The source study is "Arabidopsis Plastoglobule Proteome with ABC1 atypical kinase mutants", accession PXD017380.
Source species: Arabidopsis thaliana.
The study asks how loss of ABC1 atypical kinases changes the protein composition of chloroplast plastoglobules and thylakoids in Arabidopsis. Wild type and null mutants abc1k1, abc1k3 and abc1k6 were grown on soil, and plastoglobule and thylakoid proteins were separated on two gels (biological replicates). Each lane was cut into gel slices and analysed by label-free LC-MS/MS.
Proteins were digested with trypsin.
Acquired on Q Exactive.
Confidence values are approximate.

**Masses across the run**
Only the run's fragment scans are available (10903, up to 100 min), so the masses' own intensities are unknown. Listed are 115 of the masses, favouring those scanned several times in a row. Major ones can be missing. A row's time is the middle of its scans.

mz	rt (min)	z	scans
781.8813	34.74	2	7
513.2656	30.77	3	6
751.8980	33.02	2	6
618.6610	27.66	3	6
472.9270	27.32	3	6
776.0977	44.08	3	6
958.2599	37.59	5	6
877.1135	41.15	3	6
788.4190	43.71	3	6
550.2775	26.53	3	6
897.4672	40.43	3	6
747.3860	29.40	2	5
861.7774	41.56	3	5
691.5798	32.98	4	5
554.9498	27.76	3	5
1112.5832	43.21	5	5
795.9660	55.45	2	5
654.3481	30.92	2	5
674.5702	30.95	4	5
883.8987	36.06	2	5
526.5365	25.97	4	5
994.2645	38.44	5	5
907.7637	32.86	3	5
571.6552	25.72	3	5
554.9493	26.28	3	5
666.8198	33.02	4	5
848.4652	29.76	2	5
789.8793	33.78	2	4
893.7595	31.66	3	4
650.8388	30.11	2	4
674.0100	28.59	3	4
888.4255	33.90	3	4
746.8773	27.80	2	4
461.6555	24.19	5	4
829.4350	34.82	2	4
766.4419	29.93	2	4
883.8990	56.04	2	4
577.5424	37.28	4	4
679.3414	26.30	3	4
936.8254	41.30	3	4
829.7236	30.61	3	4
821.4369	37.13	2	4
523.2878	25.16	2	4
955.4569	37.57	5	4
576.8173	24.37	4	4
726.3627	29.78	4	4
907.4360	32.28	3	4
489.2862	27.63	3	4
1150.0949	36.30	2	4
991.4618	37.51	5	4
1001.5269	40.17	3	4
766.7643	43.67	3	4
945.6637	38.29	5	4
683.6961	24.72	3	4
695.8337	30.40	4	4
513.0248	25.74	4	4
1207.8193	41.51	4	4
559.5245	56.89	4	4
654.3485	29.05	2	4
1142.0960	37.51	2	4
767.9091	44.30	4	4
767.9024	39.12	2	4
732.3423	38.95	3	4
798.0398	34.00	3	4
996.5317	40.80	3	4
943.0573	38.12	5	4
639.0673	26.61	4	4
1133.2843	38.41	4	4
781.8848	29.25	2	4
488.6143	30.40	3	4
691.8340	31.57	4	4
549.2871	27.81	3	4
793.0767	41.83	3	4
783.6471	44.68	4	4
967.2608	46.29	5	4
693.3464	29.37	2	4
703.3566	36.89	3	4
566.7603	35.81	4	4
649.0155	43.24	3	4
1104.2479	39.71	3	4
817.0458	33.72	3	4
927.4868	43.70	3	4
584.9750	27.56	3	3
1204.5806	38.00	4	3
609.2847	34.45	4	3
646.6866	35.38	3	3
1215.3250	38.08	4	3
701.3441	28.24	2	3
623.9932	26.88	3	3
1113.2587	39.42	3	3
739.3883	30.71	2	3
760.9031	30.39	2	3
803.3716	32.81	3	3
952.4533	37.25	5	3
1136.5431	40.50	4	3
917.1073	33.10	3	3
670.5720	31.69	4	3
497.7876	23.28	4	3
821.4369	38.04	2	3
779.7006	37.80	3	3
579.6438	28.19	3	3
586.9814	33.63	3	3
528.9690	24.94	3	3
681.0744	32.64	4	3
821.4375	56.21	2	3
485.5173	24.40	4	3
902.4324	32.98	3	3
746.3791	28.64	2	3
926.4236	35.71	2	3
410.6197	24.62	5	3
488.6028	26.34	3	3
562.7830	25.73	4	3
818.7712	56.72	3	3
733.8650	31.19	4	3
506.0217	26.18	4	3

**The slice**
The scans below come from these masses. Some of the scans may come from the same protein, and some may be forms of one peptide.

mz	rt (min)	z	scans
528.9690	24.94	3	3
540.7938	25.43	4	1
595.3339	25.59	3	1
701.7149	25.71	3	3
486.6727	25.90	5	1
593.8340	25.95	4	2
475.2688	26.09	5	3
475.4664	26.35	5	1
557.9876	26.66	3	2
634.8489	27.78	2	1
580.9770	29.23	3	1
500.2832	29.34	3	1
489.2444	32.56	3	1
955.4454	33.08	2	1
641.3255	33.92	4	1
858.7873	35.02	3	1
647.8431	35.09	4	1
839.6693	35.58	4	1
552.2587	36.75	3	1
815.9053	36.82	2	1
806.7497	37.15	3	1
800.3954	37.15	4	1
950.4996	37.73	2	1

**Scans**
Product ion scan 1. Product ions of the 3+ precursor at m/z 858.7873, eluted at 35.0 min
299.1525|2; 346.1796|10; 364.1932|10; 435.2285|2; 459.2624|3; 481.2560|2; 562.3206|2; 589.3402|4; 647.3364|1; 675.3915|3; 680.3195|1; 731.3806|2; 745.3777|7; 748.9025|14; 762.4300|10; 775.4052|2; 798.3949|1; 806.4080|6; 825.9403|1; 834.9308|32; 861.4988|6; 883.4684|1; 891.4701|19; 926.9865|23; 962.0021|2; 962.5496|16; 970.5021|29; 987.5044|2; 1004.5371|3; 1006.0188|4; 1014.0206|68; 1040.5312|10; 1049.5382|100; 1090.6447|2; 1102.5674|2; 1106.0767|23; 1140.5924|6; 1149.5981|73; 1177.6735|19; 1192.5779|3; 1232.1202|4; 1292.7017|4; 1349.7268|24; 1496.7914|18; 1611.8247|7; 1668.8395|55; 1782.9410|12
Candidates:
1. LYSIASSAIGDFGDSKTVSLC(cam)VKR (confidence 0.99)
Identified fragments: b3-H2O at 346.1796, b3 at 364.1932, internal YSIA at 435.2285, b4-H2O at 459.2624, y4 at 562.3206, y10 2+ at 589.3402, y5 at 675.3915, y13 2+ at 748.9025, y6 at 762.4300, b8-H2O at 775.4052, b16-NH3 2+ at 798.3949, y14 2+ at 806.4080, y15 2+ at 834.9308, y7 at 861.4988, y16 2+ at 891.4701, y17 2+ at 926.9865, y18-NH3 2+ at 962.0021, y8 at 962.5496, y18 2+ at 970.5021, y19 2+ at 1014.0206, y20-H2O 2+ at 1040.5312, y20 2+ at 1049.5382, y9 at 1090.6447, y21 2+ at 1106.0767, y22-H2O 2+ at 1140.5924, y22 2+ at 1149.5981, y10 at 1177.6735, y11 at 1292.7017, y12 at 1349.7268, y13 at 1496.7914, y14 at 1611.8247, y15 at 1668.8395

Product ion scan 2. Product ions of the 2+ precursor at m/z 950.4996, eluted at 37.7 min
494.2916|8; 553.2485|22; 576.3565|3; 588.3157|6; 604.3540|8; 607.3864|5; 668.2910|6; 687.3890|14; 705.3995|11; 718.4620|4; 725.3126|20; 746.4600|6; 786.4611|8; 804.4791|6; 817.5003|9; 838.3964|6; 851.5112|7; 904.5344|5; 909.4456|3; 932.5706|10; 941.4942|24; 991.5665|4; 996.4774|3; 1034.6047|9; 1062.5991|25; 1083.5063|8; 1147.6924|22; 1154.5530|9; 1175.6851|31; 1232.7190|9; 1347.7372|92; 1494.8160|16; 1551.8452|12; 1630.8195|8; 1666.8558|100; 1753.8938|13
Candidates:
1. LRLYSIASSAIGDFGDSK (confidence 0.99)
Identified fragments: y6 at 668.2910, y7 at 725.3126, b6 at 746.4600, b7 at 817.5003, y8 at 838.3964, b8 at 904.5344, y9 at 909.4456, precursor-H2O 2+ at 941.4942, b9 at 991.5665, y10 at 996.4774, a10 at 1034.6047, b10 at 1062.5991, y11 at 1083.5063, a11 at 1147.6924, y12 at 1154.5530, b11 at 1175.6851, b12 at 1232.7190, b13 at 1347.7372, b14 at 1494.8160, b15 at 1551.8452, y16 at 1630.8195, b16 at 1666.8558, b17 at 1753.8938

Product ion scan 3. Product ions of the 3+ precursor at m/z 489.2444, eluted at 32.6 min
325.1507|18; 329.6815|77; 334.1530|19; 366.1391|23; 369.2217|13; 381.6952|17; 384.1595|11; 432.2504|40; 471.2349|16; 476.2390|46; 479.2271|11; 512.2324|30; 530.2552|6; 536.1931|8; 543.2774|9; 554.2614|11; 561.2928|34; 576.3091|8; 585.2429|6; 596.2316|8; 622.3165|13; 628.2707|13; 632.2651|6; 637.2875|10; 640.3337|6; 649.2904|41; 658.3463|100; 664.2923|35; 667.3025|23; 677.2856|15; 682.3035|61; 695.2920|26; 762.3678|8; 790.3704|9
Candidates: unknown

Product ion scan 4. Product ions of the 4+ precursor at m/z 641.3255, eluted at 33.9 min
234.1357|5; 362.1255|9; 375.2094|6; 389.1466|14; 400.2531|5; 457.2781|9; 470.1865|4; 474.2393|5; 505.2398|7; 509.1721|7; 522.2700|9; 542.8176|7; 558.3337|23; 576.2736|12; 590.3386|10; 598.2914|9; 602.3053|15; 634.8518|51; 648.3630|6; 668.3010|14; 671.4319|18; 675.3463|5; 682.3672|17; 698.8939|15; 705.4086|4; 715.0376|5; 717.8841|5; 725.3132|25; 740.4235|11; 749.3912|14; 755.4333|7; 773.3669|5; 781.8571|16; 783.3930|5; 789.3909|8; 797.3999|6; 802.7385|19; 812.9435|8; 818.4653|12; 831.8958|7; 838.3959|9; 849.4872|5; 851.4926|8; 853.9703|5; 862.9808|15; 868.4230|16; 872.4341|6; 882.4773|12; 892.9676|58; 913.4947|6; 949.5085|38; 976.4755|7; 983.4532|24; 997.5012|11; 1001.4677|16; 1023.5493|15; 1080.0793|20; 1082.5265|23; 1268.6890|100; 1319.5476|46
Candidates:
1. GVC(cam)SNFLC(cam)DLKPGDEAKITGPVGK (confidence 0.99)
Identified fragments: y4 at 400.2531, y5 at 457.2781, internal PGDEA at 470.1865, y6 at 558.3337, y22 4+ at 602.3053, y13 2+ at 634.8518, y19 3+ at 682.3672, y14 2+ at 698.8939, y21 3+ at 749.3912, y15 2+ at 755.4333, y22 3+ at 802.7385, y16 2+ at 812.9435, y17 2+ at 892.9676, y18 2+ at 949.5085, y20 2+ at 1080.0793, y13 at 1268.6890

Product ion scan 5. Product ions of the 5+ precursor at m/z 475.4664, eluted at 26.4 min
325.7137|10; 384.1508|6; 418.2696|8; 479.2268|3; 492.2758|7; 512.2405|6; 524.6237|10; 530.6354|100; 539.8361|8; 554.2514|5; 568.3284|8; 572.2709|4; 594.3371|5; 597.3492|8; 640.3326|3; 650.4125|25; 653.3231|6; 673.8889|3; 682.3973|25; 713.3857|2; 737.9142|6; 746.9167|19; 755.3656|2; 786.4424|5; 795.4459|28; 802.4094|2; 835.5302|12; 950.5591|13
Candidates:
1. EGQSIGVIPEGIDKN(deam)GKPHKLR (confidence 0.90)
Identified fragments: y5 2+ at 325.7137, b4-H2O at 384.1508, y7 2+ at 418.2696, internal PEGID at 512.2405, y14 3+ at 530.6354, y9 2+ at 539.8361, y15 3+ at 568.3284, b6 at 572.2709, y10 2+ at 597.3492, internal PEGIDK at 640.3326, y5 at 650.4125, b7-H2O at 653.3231, y12-NH3 2+ at 673.8889, y12 2+ at 682.3973, y13-H2O 2+ at 737.9142, y13 2+ at 746.9167, y14-H2O 2+ at 786.4424, y14 2+ at 795.4459, y7 at 835.5302, y8 at 950.5591

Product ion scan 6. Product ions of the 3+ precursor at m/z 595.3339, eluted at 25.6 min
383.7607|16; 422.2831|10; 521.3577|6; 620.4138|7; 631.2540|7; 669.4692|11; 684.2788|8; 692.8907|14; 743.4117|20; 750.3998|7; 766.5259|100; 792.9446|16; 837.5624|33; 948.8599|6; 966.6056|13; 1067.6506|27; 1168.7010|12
Candidates:
1. AQVTTDTTEAPPVKVVK (confidence 0.99)
Identified fragments: y7 2+ at 383.7607, internal PPVKVV at 620.4138, y6 at 669.4692, y13 2+ at 692.8907, y14 2+ at 743.4117, y7 at 766.5259, y15 2+ at 792.9446, y8 at 837.5624, y9 at 966.6056, y10 at 1067.6506, y11 at 1168.7010

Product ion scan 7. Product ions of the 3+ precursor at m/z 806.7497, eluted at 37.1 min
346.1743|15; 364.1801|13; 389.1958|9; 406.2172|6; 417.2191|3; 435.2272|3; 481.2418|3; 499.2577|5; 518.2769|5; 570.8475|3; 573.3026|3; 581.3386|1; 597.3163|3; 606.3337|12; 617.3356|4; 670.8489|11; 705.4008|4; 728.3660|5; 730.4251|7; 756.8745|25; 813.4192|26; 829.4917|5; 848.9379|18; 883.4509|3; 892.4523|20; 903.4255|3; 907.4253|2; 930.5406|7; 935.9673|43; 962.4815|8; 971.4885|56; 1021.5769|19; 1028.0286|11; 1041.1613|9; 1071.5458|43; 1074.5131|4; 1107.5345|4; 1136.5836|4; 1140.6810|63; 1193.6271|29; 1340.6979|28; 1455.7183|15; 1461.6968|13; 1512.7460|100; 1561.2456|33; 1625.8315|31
Compared with scan 1, the neutral mass is about 156.11 Da lighter. Shifted by that mass: that scan's y4 to 406.2172 (y3 here), y7 to 705.4008 (y6 here), y10 to 1021.5769 (y9 here), y12 to 1193.6271 (y11 here), y13 to 1340.6979 (y12 here).
Candidates:
1. LYSIASSAIGDFGDSKTVSLC(cam)VK (confidence 0.99)
Identified fragments: b3-H2O at 346.1743, y3 at 406.2172, internal YSIA at 435.2272, y11 2+ at 597.3163, y5 at 606.3337, b6-H2O at 617.3356, y12 2+ at 670.8489, y6 at 705.4008, y13 2+ at 728.3660, y14 2+ at 756.8745, y15 2+ at 813.4192, y16 2+ at 848.9379, y17-H2O 2+ at 883.4509, y17 2+ at 892.4523, y18 2+ at 935.9673, y19-H2O 2+ at 962.4815, y19 2+ at 971.4885, y9 at 1021.5769, y20 2+ at 1028.0286, y21 2+ at 1071.5458, y11 at 1193.6271, y12 at 1340.6979, y13 at 1455.7183, y14 at 1512.7460, y15 at 1625.8315

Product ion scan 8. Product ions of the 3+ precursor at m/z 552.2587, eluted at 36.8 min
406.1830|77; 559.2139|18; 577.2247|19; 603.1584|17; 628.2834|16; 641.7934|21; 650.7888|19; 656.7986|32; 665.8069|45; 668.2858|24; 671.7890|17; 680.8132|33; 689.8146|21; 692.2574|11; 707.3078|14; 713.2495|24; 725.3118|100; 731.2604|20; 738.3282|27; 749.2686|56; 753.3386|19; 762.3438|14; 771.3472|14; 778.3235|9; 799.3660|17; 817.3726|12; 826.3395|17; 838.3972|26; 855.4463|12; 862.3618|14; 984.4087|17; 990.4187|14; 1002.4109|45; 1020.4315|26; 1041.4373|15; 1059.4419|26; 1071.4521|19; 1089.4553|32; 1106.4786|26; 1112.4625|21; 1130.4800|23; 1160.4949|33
Candidates:
1. LYSIASSAIGDFGDSK with an aluminium ion in place of three protons (+23.958 Da); the site is not settled (confidence 0.40)
2. anything else (confidence 0.60)
Identified fragments: y5-H2O at 559.2139, y5 at 577.2247, y14-H2O 2+ at 680.8132, y14 2+ at 689.8146, y6 at 692.2574, y7-H2O at 731.2604, y15-H2O 2+ at 762.3438, y15 2+ at 771.3472, y8 at 862.3618, y10 at 1020.4315, y11-H2O at 1089.4553, y12-H2O at 1160.4949

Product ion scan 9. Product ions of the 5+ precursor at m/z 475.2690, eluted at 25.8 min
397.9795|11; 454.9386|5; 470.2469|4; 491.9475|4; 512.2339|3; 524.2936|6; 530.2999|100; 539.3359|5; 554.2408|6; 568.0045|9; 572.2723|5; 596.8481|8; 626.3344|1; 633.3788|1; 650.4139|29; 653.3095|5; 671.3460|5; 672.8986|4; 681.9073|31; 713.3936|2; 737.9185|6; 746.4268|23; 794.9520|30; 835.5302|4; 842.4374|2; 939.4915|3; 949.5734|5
Compared with scan 5, this peptide measures about 0.99 Da lighter. Recurring here: that scan's b6, y5 and y7. Shifted by that mass, divided by the ion's charge: that scan's y8 to 949.5734, y9 2+ to 539.3359, y10 2+ to 596.8481, y12 2+ to 681.9073, y13 2+ to 746.4268.
Candidates:
1. EGQSIGVIPEGIDKNGKPHKLR (confidence 0.90)
Identified fragments: y12 3+ at 454.9386, internal PEGID at 512.2339, y14 3+ at 530.2999, y9 2+ at 539.3359, y15 3+ at 568.0045, b6 at 572.2723, y10 2+ at 596.8481, y5-NH3 at 633.3788, y5 at 650.4139, b7 at 671.3460, y12-H2O 2+ at 672.8986, y12 2+ at 681.9073, y13-NH3 2+ at 737.9185, y13 2+ at 746.4268, y14 2+ at 794.9520, y7 at 835.5302, y8 at 949.5734

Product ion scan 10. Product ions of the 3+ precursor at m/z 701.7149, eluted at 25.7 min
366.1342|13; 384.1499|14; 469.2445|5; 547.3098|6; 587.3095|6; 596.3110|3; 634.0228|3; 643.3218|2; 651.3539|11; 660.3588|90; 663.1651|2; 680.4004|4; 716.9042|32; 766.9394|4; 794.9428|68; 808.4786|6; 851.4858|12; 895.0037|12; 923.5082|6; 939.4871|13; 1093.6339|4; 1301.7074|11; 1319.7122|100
Candidates:
1. EGQSIGVIPEGIDKNGKPHK (confidence 0.90)
Identified fragments: b4-H2O at 384.1499, y10 2+ at 547.3098, y12-H2O 2+ at 651.3539, y12 2+ at 660.3588, y13 2+ at 716.9042, y15 2+ at 794.9428, y7 at 808.4786, y16 2+ at 851.4858, y17 2+ at 895.0037, y8 at 923.5082, y12-H2O at 1301.7074, y12 at 1319.7122

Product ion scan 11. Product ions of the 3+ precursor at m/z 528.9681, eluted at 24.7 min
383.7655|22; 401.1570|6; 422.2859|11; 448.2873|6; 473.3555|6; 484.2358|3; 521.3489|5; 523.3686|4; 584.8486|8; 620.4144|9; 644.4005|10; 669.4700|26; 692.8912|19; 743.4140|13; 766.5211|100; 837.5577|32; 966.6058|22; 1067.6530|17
Relative to scan 6, the neutral mass is about 199.10 Da lighter. The peaks in common include that scan's y6, y7, y7 2+, y8, y9, y10, y13 2+ and y14 2+.
Candidates:
1. VTTDTTEAPPVKVVK (confidence 0.99)
Identified fragments: y7 2+ at 383.7655, internal PPVKV at 521.3489, y11 2+ at 584.8486, internal PPVKVV at 620.4144, y6 at 669.4700, y13 2+ at 692.8912, y14 2+ at 743.4140, y7 at 766.5211, y8 at 837.5577, y9 at 966.6058, y10 at 1067.6530

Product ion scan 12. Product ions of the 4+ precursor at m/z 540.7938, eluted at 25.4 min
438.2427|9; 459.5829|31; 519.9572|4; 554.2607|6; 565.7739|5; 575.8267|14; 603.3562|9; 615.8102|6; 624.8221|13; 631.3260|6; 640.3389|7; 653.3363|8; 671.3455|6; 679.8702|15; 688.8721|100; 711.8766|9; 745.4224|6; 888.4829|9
Candidates:
1. EGQSIGVIPEGIDKNGKPH(cam)K (confidence 0.25)
2. EGQSIGVIPEGIDK(cam)NGKPHK (confidence 0.05)
3. EGQSIGVIPEGIDKNGK(cam)PHK (confidence 0.05)
4. anything else (confidence 0.65)
The site of the modification is ambiguous.
Identified fragments (first sequence): y3 at 438.2427, y12 3+ at 459.5829, b6-H2O at 554.2607, y10 2+ at 575.8267, y11-H2O 2+ at 631.3260, y11 2+ at 640.3389, b7-H2O at 653.3363, b7 at 671.3455, y12-H2O 2+ at 679.8702, y12 2+ at 688.8721, y13 2+ at 745.4224

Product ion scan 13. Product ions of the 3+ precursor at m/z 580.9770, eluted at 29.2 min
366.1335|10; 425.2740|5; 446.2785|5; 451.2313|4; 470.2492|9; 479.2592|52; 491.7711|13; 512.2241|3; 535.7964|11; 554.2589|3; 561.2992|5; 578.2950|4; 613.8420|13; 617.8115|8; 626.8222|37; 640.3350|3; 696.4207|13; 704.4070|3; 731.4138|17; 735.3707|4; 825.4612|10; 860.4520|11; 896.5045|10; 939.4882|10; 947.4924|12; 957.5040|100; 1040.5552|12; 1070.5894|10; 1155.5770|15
Relative to scan 10, this peptide measures about 362.21 Da lighter. Shifted by that mass, divided by the ion's charge: scan 10's y8 to 561.2992 (y5 here), y12 to 957.5040 (y9 here), y12 2+ to 479.2592 (y9 2+ here), y13 2+ to 535.7964 (y10 2+ here), y15 2+ to 613.8420 (y12 2+ here).
Candidates:
1. EGQSIGVIPEGIDKNGK (confidence 0.90)
Identified fragments: y4 at 446.2785, y9-H2O 2+ at 470.2492, y9 2+ at 479.2592, y10 2+ at 535.7964, b6-H2O at 554.2589, y5 at 561.2992, y12 2+ at 613.8420, internal PEGIDK at 640.3350, y7 at 731.4138, y8 at 860.4520, y9-H2O at 939.4882, y9 at 957.5040, y10 at 1070.5894

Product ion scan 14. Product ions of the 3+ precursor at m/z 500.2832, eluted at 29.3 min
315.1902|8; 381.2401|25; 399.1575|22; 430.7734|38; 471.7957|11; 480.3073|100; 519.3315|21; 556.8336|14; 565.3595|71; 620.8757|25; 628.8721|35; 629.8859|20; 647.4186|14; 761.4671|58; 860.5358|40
Candidates:
1. (pyro)-QEEGIVVNKFKPK (confidence 0.99)
Identified fragments: y6 2+ at 381.2401, y7 2+ at 430.7734, y8-NH3 2+ at 471.7957, y8 2+ at 480.3073, y4 at 519.3315, y10 2+ at 565.3595, y11-H2O 2+ at 620.8757, y11 2+ at 629.8859, y5 at 647.4186, y6 at 761.4671, y7 at 860.5358

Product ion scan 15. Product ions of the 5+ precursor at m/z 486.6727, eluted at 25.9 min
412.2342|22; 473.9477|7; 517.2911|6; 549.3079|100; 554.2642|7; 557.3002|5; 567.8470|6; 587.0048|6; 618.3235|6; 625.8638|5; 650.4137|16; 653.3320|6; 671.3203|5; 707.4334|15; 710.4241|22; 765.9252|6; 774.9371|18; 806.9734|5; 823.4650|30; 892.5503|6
Candidates:
1. EGQSIGVIPEGIDKNGKPHK(cam)LR (confidence 0.10)
2. EGQSIGVIPEGIDKNGKPH(cam)KLR (confidence 0.10)
3. EGQSIGVIPEGIDKNGK(cam)PHKLR (confidence 0.10)
4. anything else (confidence 0.70)
The site of the modification is ambiguous.
Identified fragments (first sequence): y12 3+ at 473.9477, y14 3+ at 549.3079, b6-H2O at 554.2642, y9 2+ at 567.8470, y15 3+ at 587.0048, b7-H2O at 653.3320, y5 at 707.4334, y12 2+ at 710.4241, y13-H2O 2+ at 765.9252, y13 2+ at 774.9371, y14 2+ at 823.4650, y7 at 892.5503

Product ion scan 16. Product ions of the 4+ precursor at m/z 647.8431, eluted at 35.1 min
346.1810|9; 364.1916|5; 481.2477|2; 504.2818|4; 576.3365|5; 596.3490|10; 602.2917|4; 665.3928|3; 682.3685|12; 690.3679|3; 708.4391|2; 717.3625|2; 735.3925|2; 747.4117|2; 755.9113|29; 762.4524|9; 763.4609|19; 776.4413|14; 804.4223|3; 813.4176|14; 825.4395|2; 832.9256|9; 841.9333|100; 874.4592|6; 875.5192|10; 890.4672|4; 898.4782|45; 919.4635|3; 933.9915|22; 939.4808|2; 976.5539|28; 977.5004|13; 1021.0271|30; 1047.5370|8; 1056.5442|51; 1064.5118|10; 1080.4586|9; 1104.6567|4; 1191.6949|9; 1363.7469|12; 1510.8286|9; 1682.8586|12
Compared with scan 1, the neutral mass is about 14.00 Da heavier. The peaks in common include scan 1's b3. Moved by the same mass: scan 1's y4 to 576.3365, y6 to 776.4413, y7 to 875.5192, y8 to 976.5539, y9 to 1104.6567.
Candidates:
1. LYSIASSAIGDFGDSKTVSLC(cam)VK(me)R (confidence 0.70)
2. LYSIASSAIGDFGDSKTVSLC(cam)VKR(me) (confidence 0.15)
The site of the modification is ambiguous.
Identified fragments (first sequence): b3-H2O at 346.1810, b3 at 364.1916, y13 3+ at 504.2818, y4 at 576.3365, y10 2+ at 596.3490, y12 2+ at 682.3685, y13 2+ at 755.9113, y6 at 776.4413, y14-H2O 2+ at 804.4223, y14 2+ at 813.4176, y15-H2O 2+ at 832.9256, y15 2+ at 841.9333, y7 at 875.5192, y16 2+ at 898.4782, y17 2+ at 933.9915, y8 at 976.5539, y18 2+ at 977.5004, y19 2+ at 1021.0271, y20-H2O 2+ at 1047.5370, y20 2+ at 1056.5442, y9 at 1104.6567, y10 at 1191.6949, y12 at 1363.7469, y13 at 1510.8286, y15 at 1682.8586

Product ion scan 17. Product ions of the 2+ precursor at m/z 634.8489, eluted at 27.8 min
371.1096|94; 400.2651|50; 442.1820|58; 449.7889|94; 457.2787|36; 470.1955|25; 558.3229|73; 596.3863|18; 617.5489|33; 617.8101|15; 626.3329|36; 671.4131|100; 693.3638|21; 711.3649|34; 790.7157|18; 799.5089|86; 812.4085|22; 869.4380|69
Candidates:
1. PGDEAKITGPVGK (confidence 0.90)
Identified fragments: y5 at 457.2787, b5 at 470.1955, y6 at 558.3229, precursor-NH3 2+ at 626.3329, y7 at 671.4131, b7-H2O at 693.3638, b7 at 711.3649, y8 at 799.5089, b8 at 812.4085, b9 at 869.4380

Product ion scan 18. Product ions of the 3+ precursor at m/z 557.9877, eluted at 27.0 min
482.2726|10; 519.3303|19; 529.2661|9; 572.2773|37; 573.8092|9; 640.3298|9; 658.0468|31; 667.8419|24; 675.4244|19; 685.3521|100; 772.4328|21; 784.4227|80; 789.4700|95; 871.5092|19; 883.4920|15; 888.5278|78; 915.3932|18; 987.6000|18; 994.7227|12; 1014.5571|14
Candidates:
1. KQEEGIVVNK(fo)FKPK (confidence 0.80)
2. KQEEGIVVNKFK(fo)PK (confidence 0.05)
The site of the modification is ambiguous.
Identified fragments (first sequence): y4 at 519.3303, b5 at 572.2773, y5 at 675.4244, b6 at 685.3521, y13 2+ at 772.4328, b7 at 784.4227, y6 at 789.4700, y7-NH3 at 871.5092, b8 at 883.4920, y7 at 888.5278, y8 at 987.6000

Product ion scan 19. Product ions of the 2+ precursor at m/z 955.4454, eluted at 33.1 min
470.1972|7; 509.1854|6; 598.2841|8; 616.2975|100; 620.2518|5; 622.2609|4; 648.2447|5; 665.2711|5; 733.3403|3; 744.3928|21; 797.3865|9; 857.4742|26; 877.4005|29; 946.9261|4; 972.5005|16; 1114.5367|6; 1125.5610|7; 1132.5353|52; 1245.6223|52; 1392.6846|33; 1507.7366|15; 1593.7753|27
Candidates:
1. GVC(cam)SNFLC(cam)DLKPGDEAK (confidence 0.99)
Identified fragments: internal C(cam)SNF at 509.1854, y6-H2O at 598.2841, y6 at 616.2975, b6-NH3 at 648.2447, b6 at 665.2711, y7 at 744.3928, y14 2+ at 797.3865, y8 at 857.4742, y15 2+ at 877.4005, precursor-NH3 2+ at 946.9261, y9 at 972.5005, y10-H2O at 1114.5367, y10 at 1132.5353, y11 at 1245.6223, y12 at 1392.6846, y14 at 1593.7753

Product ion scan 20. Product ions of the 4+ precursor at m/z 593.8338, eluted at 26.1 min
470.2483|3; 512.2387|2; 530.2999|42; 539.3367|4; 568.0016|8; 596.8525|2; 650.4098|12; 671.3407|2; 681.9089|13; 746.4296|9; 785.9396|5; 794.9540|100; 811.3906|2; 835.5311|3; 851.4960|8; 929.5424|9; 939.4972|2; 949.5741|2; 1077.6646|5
Same neutral mass as scan 9, in a different charge state and at about the same time. Recurring here: scan 9's y8, y9 2+, y10 2+, y12 2+, y13 2+, y14 2+, y14 3+ and y15 3+.
Candidates:
1. EGQSIGVIPEGIDKNGKPHKLR (confidence 0.90)
Identified fragments: internal PEGID at 512.2387, y14 3+ at 530.2999, y9 2+ at 539.3367, y15 3+ at 568.0016, y10 2+ at 596.8525, y5 at 650.4098, b7 at 671.3407, y12 2+ at 681.9089, y13 2+ at 746.4296, y14-H2O 2+ at 785.9396, y14 2+ at 794.9540, y7 at 835.5311, y15 2+ at 851.4960, y17 2+ at 929.5424, y8 at 949.5741, y9 at 1077.6646

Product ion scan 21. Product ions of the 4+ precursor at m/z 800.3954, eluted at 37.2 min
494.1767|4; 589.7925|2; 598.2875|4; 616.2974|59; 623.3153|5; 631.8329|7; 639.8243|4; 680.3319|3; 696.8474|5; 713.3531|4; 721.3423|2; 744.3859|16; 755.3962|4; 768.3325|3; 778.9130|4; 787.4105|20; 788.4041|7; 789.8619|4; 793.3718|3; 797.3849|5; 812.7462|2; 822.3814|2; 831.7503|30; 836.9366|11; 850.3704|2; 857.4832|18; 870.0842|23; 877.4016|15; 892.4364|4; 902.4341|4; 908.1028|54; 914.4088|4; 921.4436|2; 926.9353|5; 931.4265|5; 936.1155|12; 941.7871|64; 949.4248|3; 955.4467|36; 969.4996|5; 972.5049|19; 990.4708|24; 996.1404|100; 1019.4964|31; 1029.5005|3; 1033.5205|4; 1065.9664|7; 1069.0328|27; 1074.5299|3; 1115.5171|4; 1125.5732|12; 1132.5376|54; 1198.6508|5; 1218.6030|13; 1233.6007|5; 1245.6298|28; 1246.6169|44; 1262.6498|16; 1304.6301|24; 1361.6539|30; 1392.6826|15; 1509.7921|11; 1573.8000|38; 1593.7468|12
Compared with scan 19, the neutral mass is about 1288.68 Da heavier. Shared peaks include that scan's y7, y8, y9, y10, y11, y12, y14 2+ and y15 2+.
Candidates:
1. LVYTNDGGEIVKGVC(cam)SNFLC(cam)DLKPGDEAK (confidence 0.99)
Identified fragments: y6-H2O at 598.2875, y6 at 616.2974, y11 2+ at 623.3153, y12 2+ at 696.8474, y7 at 744.3859, y14 2+ at 797.3849, y22 3+ at 812.7462, y23 3+ at 831.7503, y8 at 857.4832, y24 3+ at 870.0842, y15 2+ at 877.4016, y25 3+ at 908.1028, y16 2+ at 926.9353, b9-H2O at 931.4265, y26 3+ at 941.7871, b9 at 949.4248, y17 2+ at 955.4467, y9 at 972.5049, y27 3+ at 996.1404, y18 2+ at 1019.4964, y19 2+ at 1069.0328, y10-NH3 at 1115.5171, y20 2+ at 1125.5732, y10 at 1132.5376, y22 2+ at 1218.6030, y11 at 1245.6298, y24 2+ at 1304.6301, y25 2+ at 1361.6539, y12 at 1392.6826

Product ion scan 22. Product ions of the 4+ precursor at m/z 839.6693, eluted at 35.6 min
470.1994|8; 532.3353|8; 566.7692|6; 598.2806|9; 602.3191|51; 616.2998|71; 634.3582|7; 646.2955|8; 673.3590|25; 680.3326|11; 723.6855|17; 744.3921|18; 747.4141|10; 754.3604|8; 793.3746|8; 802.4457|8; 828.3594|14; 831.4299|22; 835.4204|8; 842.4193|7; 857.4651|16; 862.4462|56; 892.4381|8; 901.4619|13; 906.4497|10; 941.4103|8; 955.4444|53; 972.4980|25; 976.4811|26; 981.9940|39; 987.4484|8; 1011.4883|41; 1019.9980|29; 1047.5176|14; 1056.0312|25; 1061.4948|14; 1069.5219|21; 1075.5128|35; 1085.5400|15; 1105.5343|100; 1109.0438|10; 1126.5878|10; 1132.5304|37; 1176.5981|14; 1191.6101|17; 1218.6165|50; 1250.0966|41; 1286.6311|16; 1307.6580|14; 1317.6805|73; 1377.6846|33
Candidates:
1. RLVYTNDGGEIVKGVC(cam)SNFLC(cam)DLKPGDEAK as its M+1 isotope (confidence 0.50)
2. RLVYTNDGGEIVKGVC(cam)SN(deam)FLC(cam)DLKPGDEAK (confidence 0.25)
3. anything else (confidence 0.25)
The 1 Da shift has two readings: isotope or deamidation.
Identified fragments (first sequence): y10 2+ at 566.7692, y6-H2O at 598.2806, y6 at 616.2998, y7 at 744.3921, b6 at 747.4141, y8 at 857.4651, b7 at 862.4462, b8-H2O at 901.4619, y17 2+ at 955.4444, y9 at 972.4980, b9 at 976.4811, b18 2+ at 981.9940, b10 at 1105.5343, y10 at 1132.5304, b11 at 1218.6165, b12 at 1317.6805

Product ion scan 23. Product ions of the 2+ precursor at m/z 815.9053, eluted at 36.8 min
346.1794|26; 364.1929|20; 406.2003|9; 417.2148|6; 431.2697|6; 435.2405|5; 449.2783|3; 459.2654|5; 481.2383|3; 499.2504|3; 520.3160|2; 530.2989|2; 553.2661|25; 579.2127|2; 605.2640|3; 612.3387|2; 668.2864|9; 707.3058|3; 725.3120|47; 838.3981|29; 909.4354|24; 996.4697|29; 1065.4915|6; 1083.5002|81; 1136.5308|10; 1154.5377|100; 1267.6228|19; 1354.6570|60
Compared with scan 2, this peptide measures about 269.19 Da lighter. Shared peaks include scan 2's y6, y7, y8, y9, y10, y11 and y12.
Candidates:
1. LYSIASSAIGDFGDSK (confidence 0.99)
Identified fragments: b3-H2O at 346.1794, b3 at 364.1929, y4 at 406.2003, b4-H2O at 459.2654, b5-H2O at 530.2989, y5 at 553.2661, y6 at 668.2864, y7-H2O at 707.3058, y7 at 725.3120, y8 at 838.3981, y9 at 909.4354, y10 at 996.4697, y11-H2O at 1065.4915, y11 at 1083.5002, y12-H2O at 1136.5308, y12 at 1154.5377, y13 at 1267.6228, y14 at 1354.6570

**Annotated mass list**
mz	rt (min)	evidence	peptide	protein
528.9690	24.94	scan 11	VTTDTTEAPPVKVVK	LFNR1
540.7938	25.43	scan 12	EGQSIGVIPEGIDKNGKPH(cam)K (only a guess)	LFNR1, if the peptide is right
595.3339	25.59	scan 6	AQVTTDTTEAPPVKVVK	LFNR1
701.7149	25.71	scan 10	EGQSIGVIPEGIDKNGKPHK	LFNR1
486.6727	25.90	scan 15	EGQSIGVIPEGIDKNGKPHK(cam)LR (only a guess)	LFNR1, if the peptide is right
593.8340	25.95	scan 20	EGQSIGVIPEGIDKNGKPHKLR	LFNR1
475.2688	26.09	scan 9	EGQSIGVIPEGIDKNGKPHKLR	LFNR1
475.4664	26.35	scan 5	EGQSIGVIPEGIDKN(deam)GKPHKLR	LFNR1
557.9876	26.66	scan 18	KQEEGIVVNK(fo)FKPK (site uncertain)	LFNR1
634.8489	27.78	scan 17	PGDEAKITGPVGK	LFNR1
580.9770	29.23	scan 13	EGQSIGVIPEGIDKNGK	LFNR1
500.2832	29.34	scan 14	(pyro)-QEEGIVVNKFKPK	LFNR1
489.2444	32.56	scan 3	unassigned	-
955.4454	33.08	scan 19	GVC(cam)SNFLC(cam)DLKPGDEAK	LFNR1
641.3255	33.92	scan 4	GVC(cam)SNFLC(cam)DLKPGDEAKITGPVGK	LFNR1
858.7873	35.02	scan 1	LYSIASSAIGDFGDSKTVSLC(cam)VKR	LFNR1
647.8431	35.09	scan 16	LYSIASSAIGDFGDSKTVSLC(cam)VK(me)R (site uncertain)	LFNR1
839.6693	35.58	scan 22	RLVYTNDGGEIVKGVC(cam)SNFLC(cam)DLKPGDEAK as its M+1 isotope (only a guess)	LFNR1, if the peptide is right
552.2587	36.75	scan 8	LYSIASSAIGDFGDSK and an aluminium ion in place of three protons (+23.958 Da), position not fixed by the fragments (only a guess)	LFNR1, if the peptide is right
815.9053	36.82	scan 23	LYSIASSAIGDFGDSK	LFNR1
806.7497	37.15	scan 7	LYSIASSAIGDFGDSKTVSLC(cam)VK	LFNR1
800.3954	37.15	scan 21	LVYTNDGGEIVKGVC(cam)SNFLC(cam)DLKPGDEAK	LFNR1
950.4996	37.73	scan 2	LRLYSIASSAIGDFGDSK	LFNR1

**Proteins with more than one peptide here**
- Scans 1, 2, 4, 5, 6, 7, 9, 10, 11, 13, 14, 16, 17, 18, 19, 20, 21 and 23: 15 peptides of Ferredoxin--NADP reductase, leaf isozyme 1, chloroplastic (LFNR1, Q9FKW6). These scans cover residues 48-64, 68-81 and 118-199 of its 360 residues. Scans 8, 12, 15 and 22 may belong here too.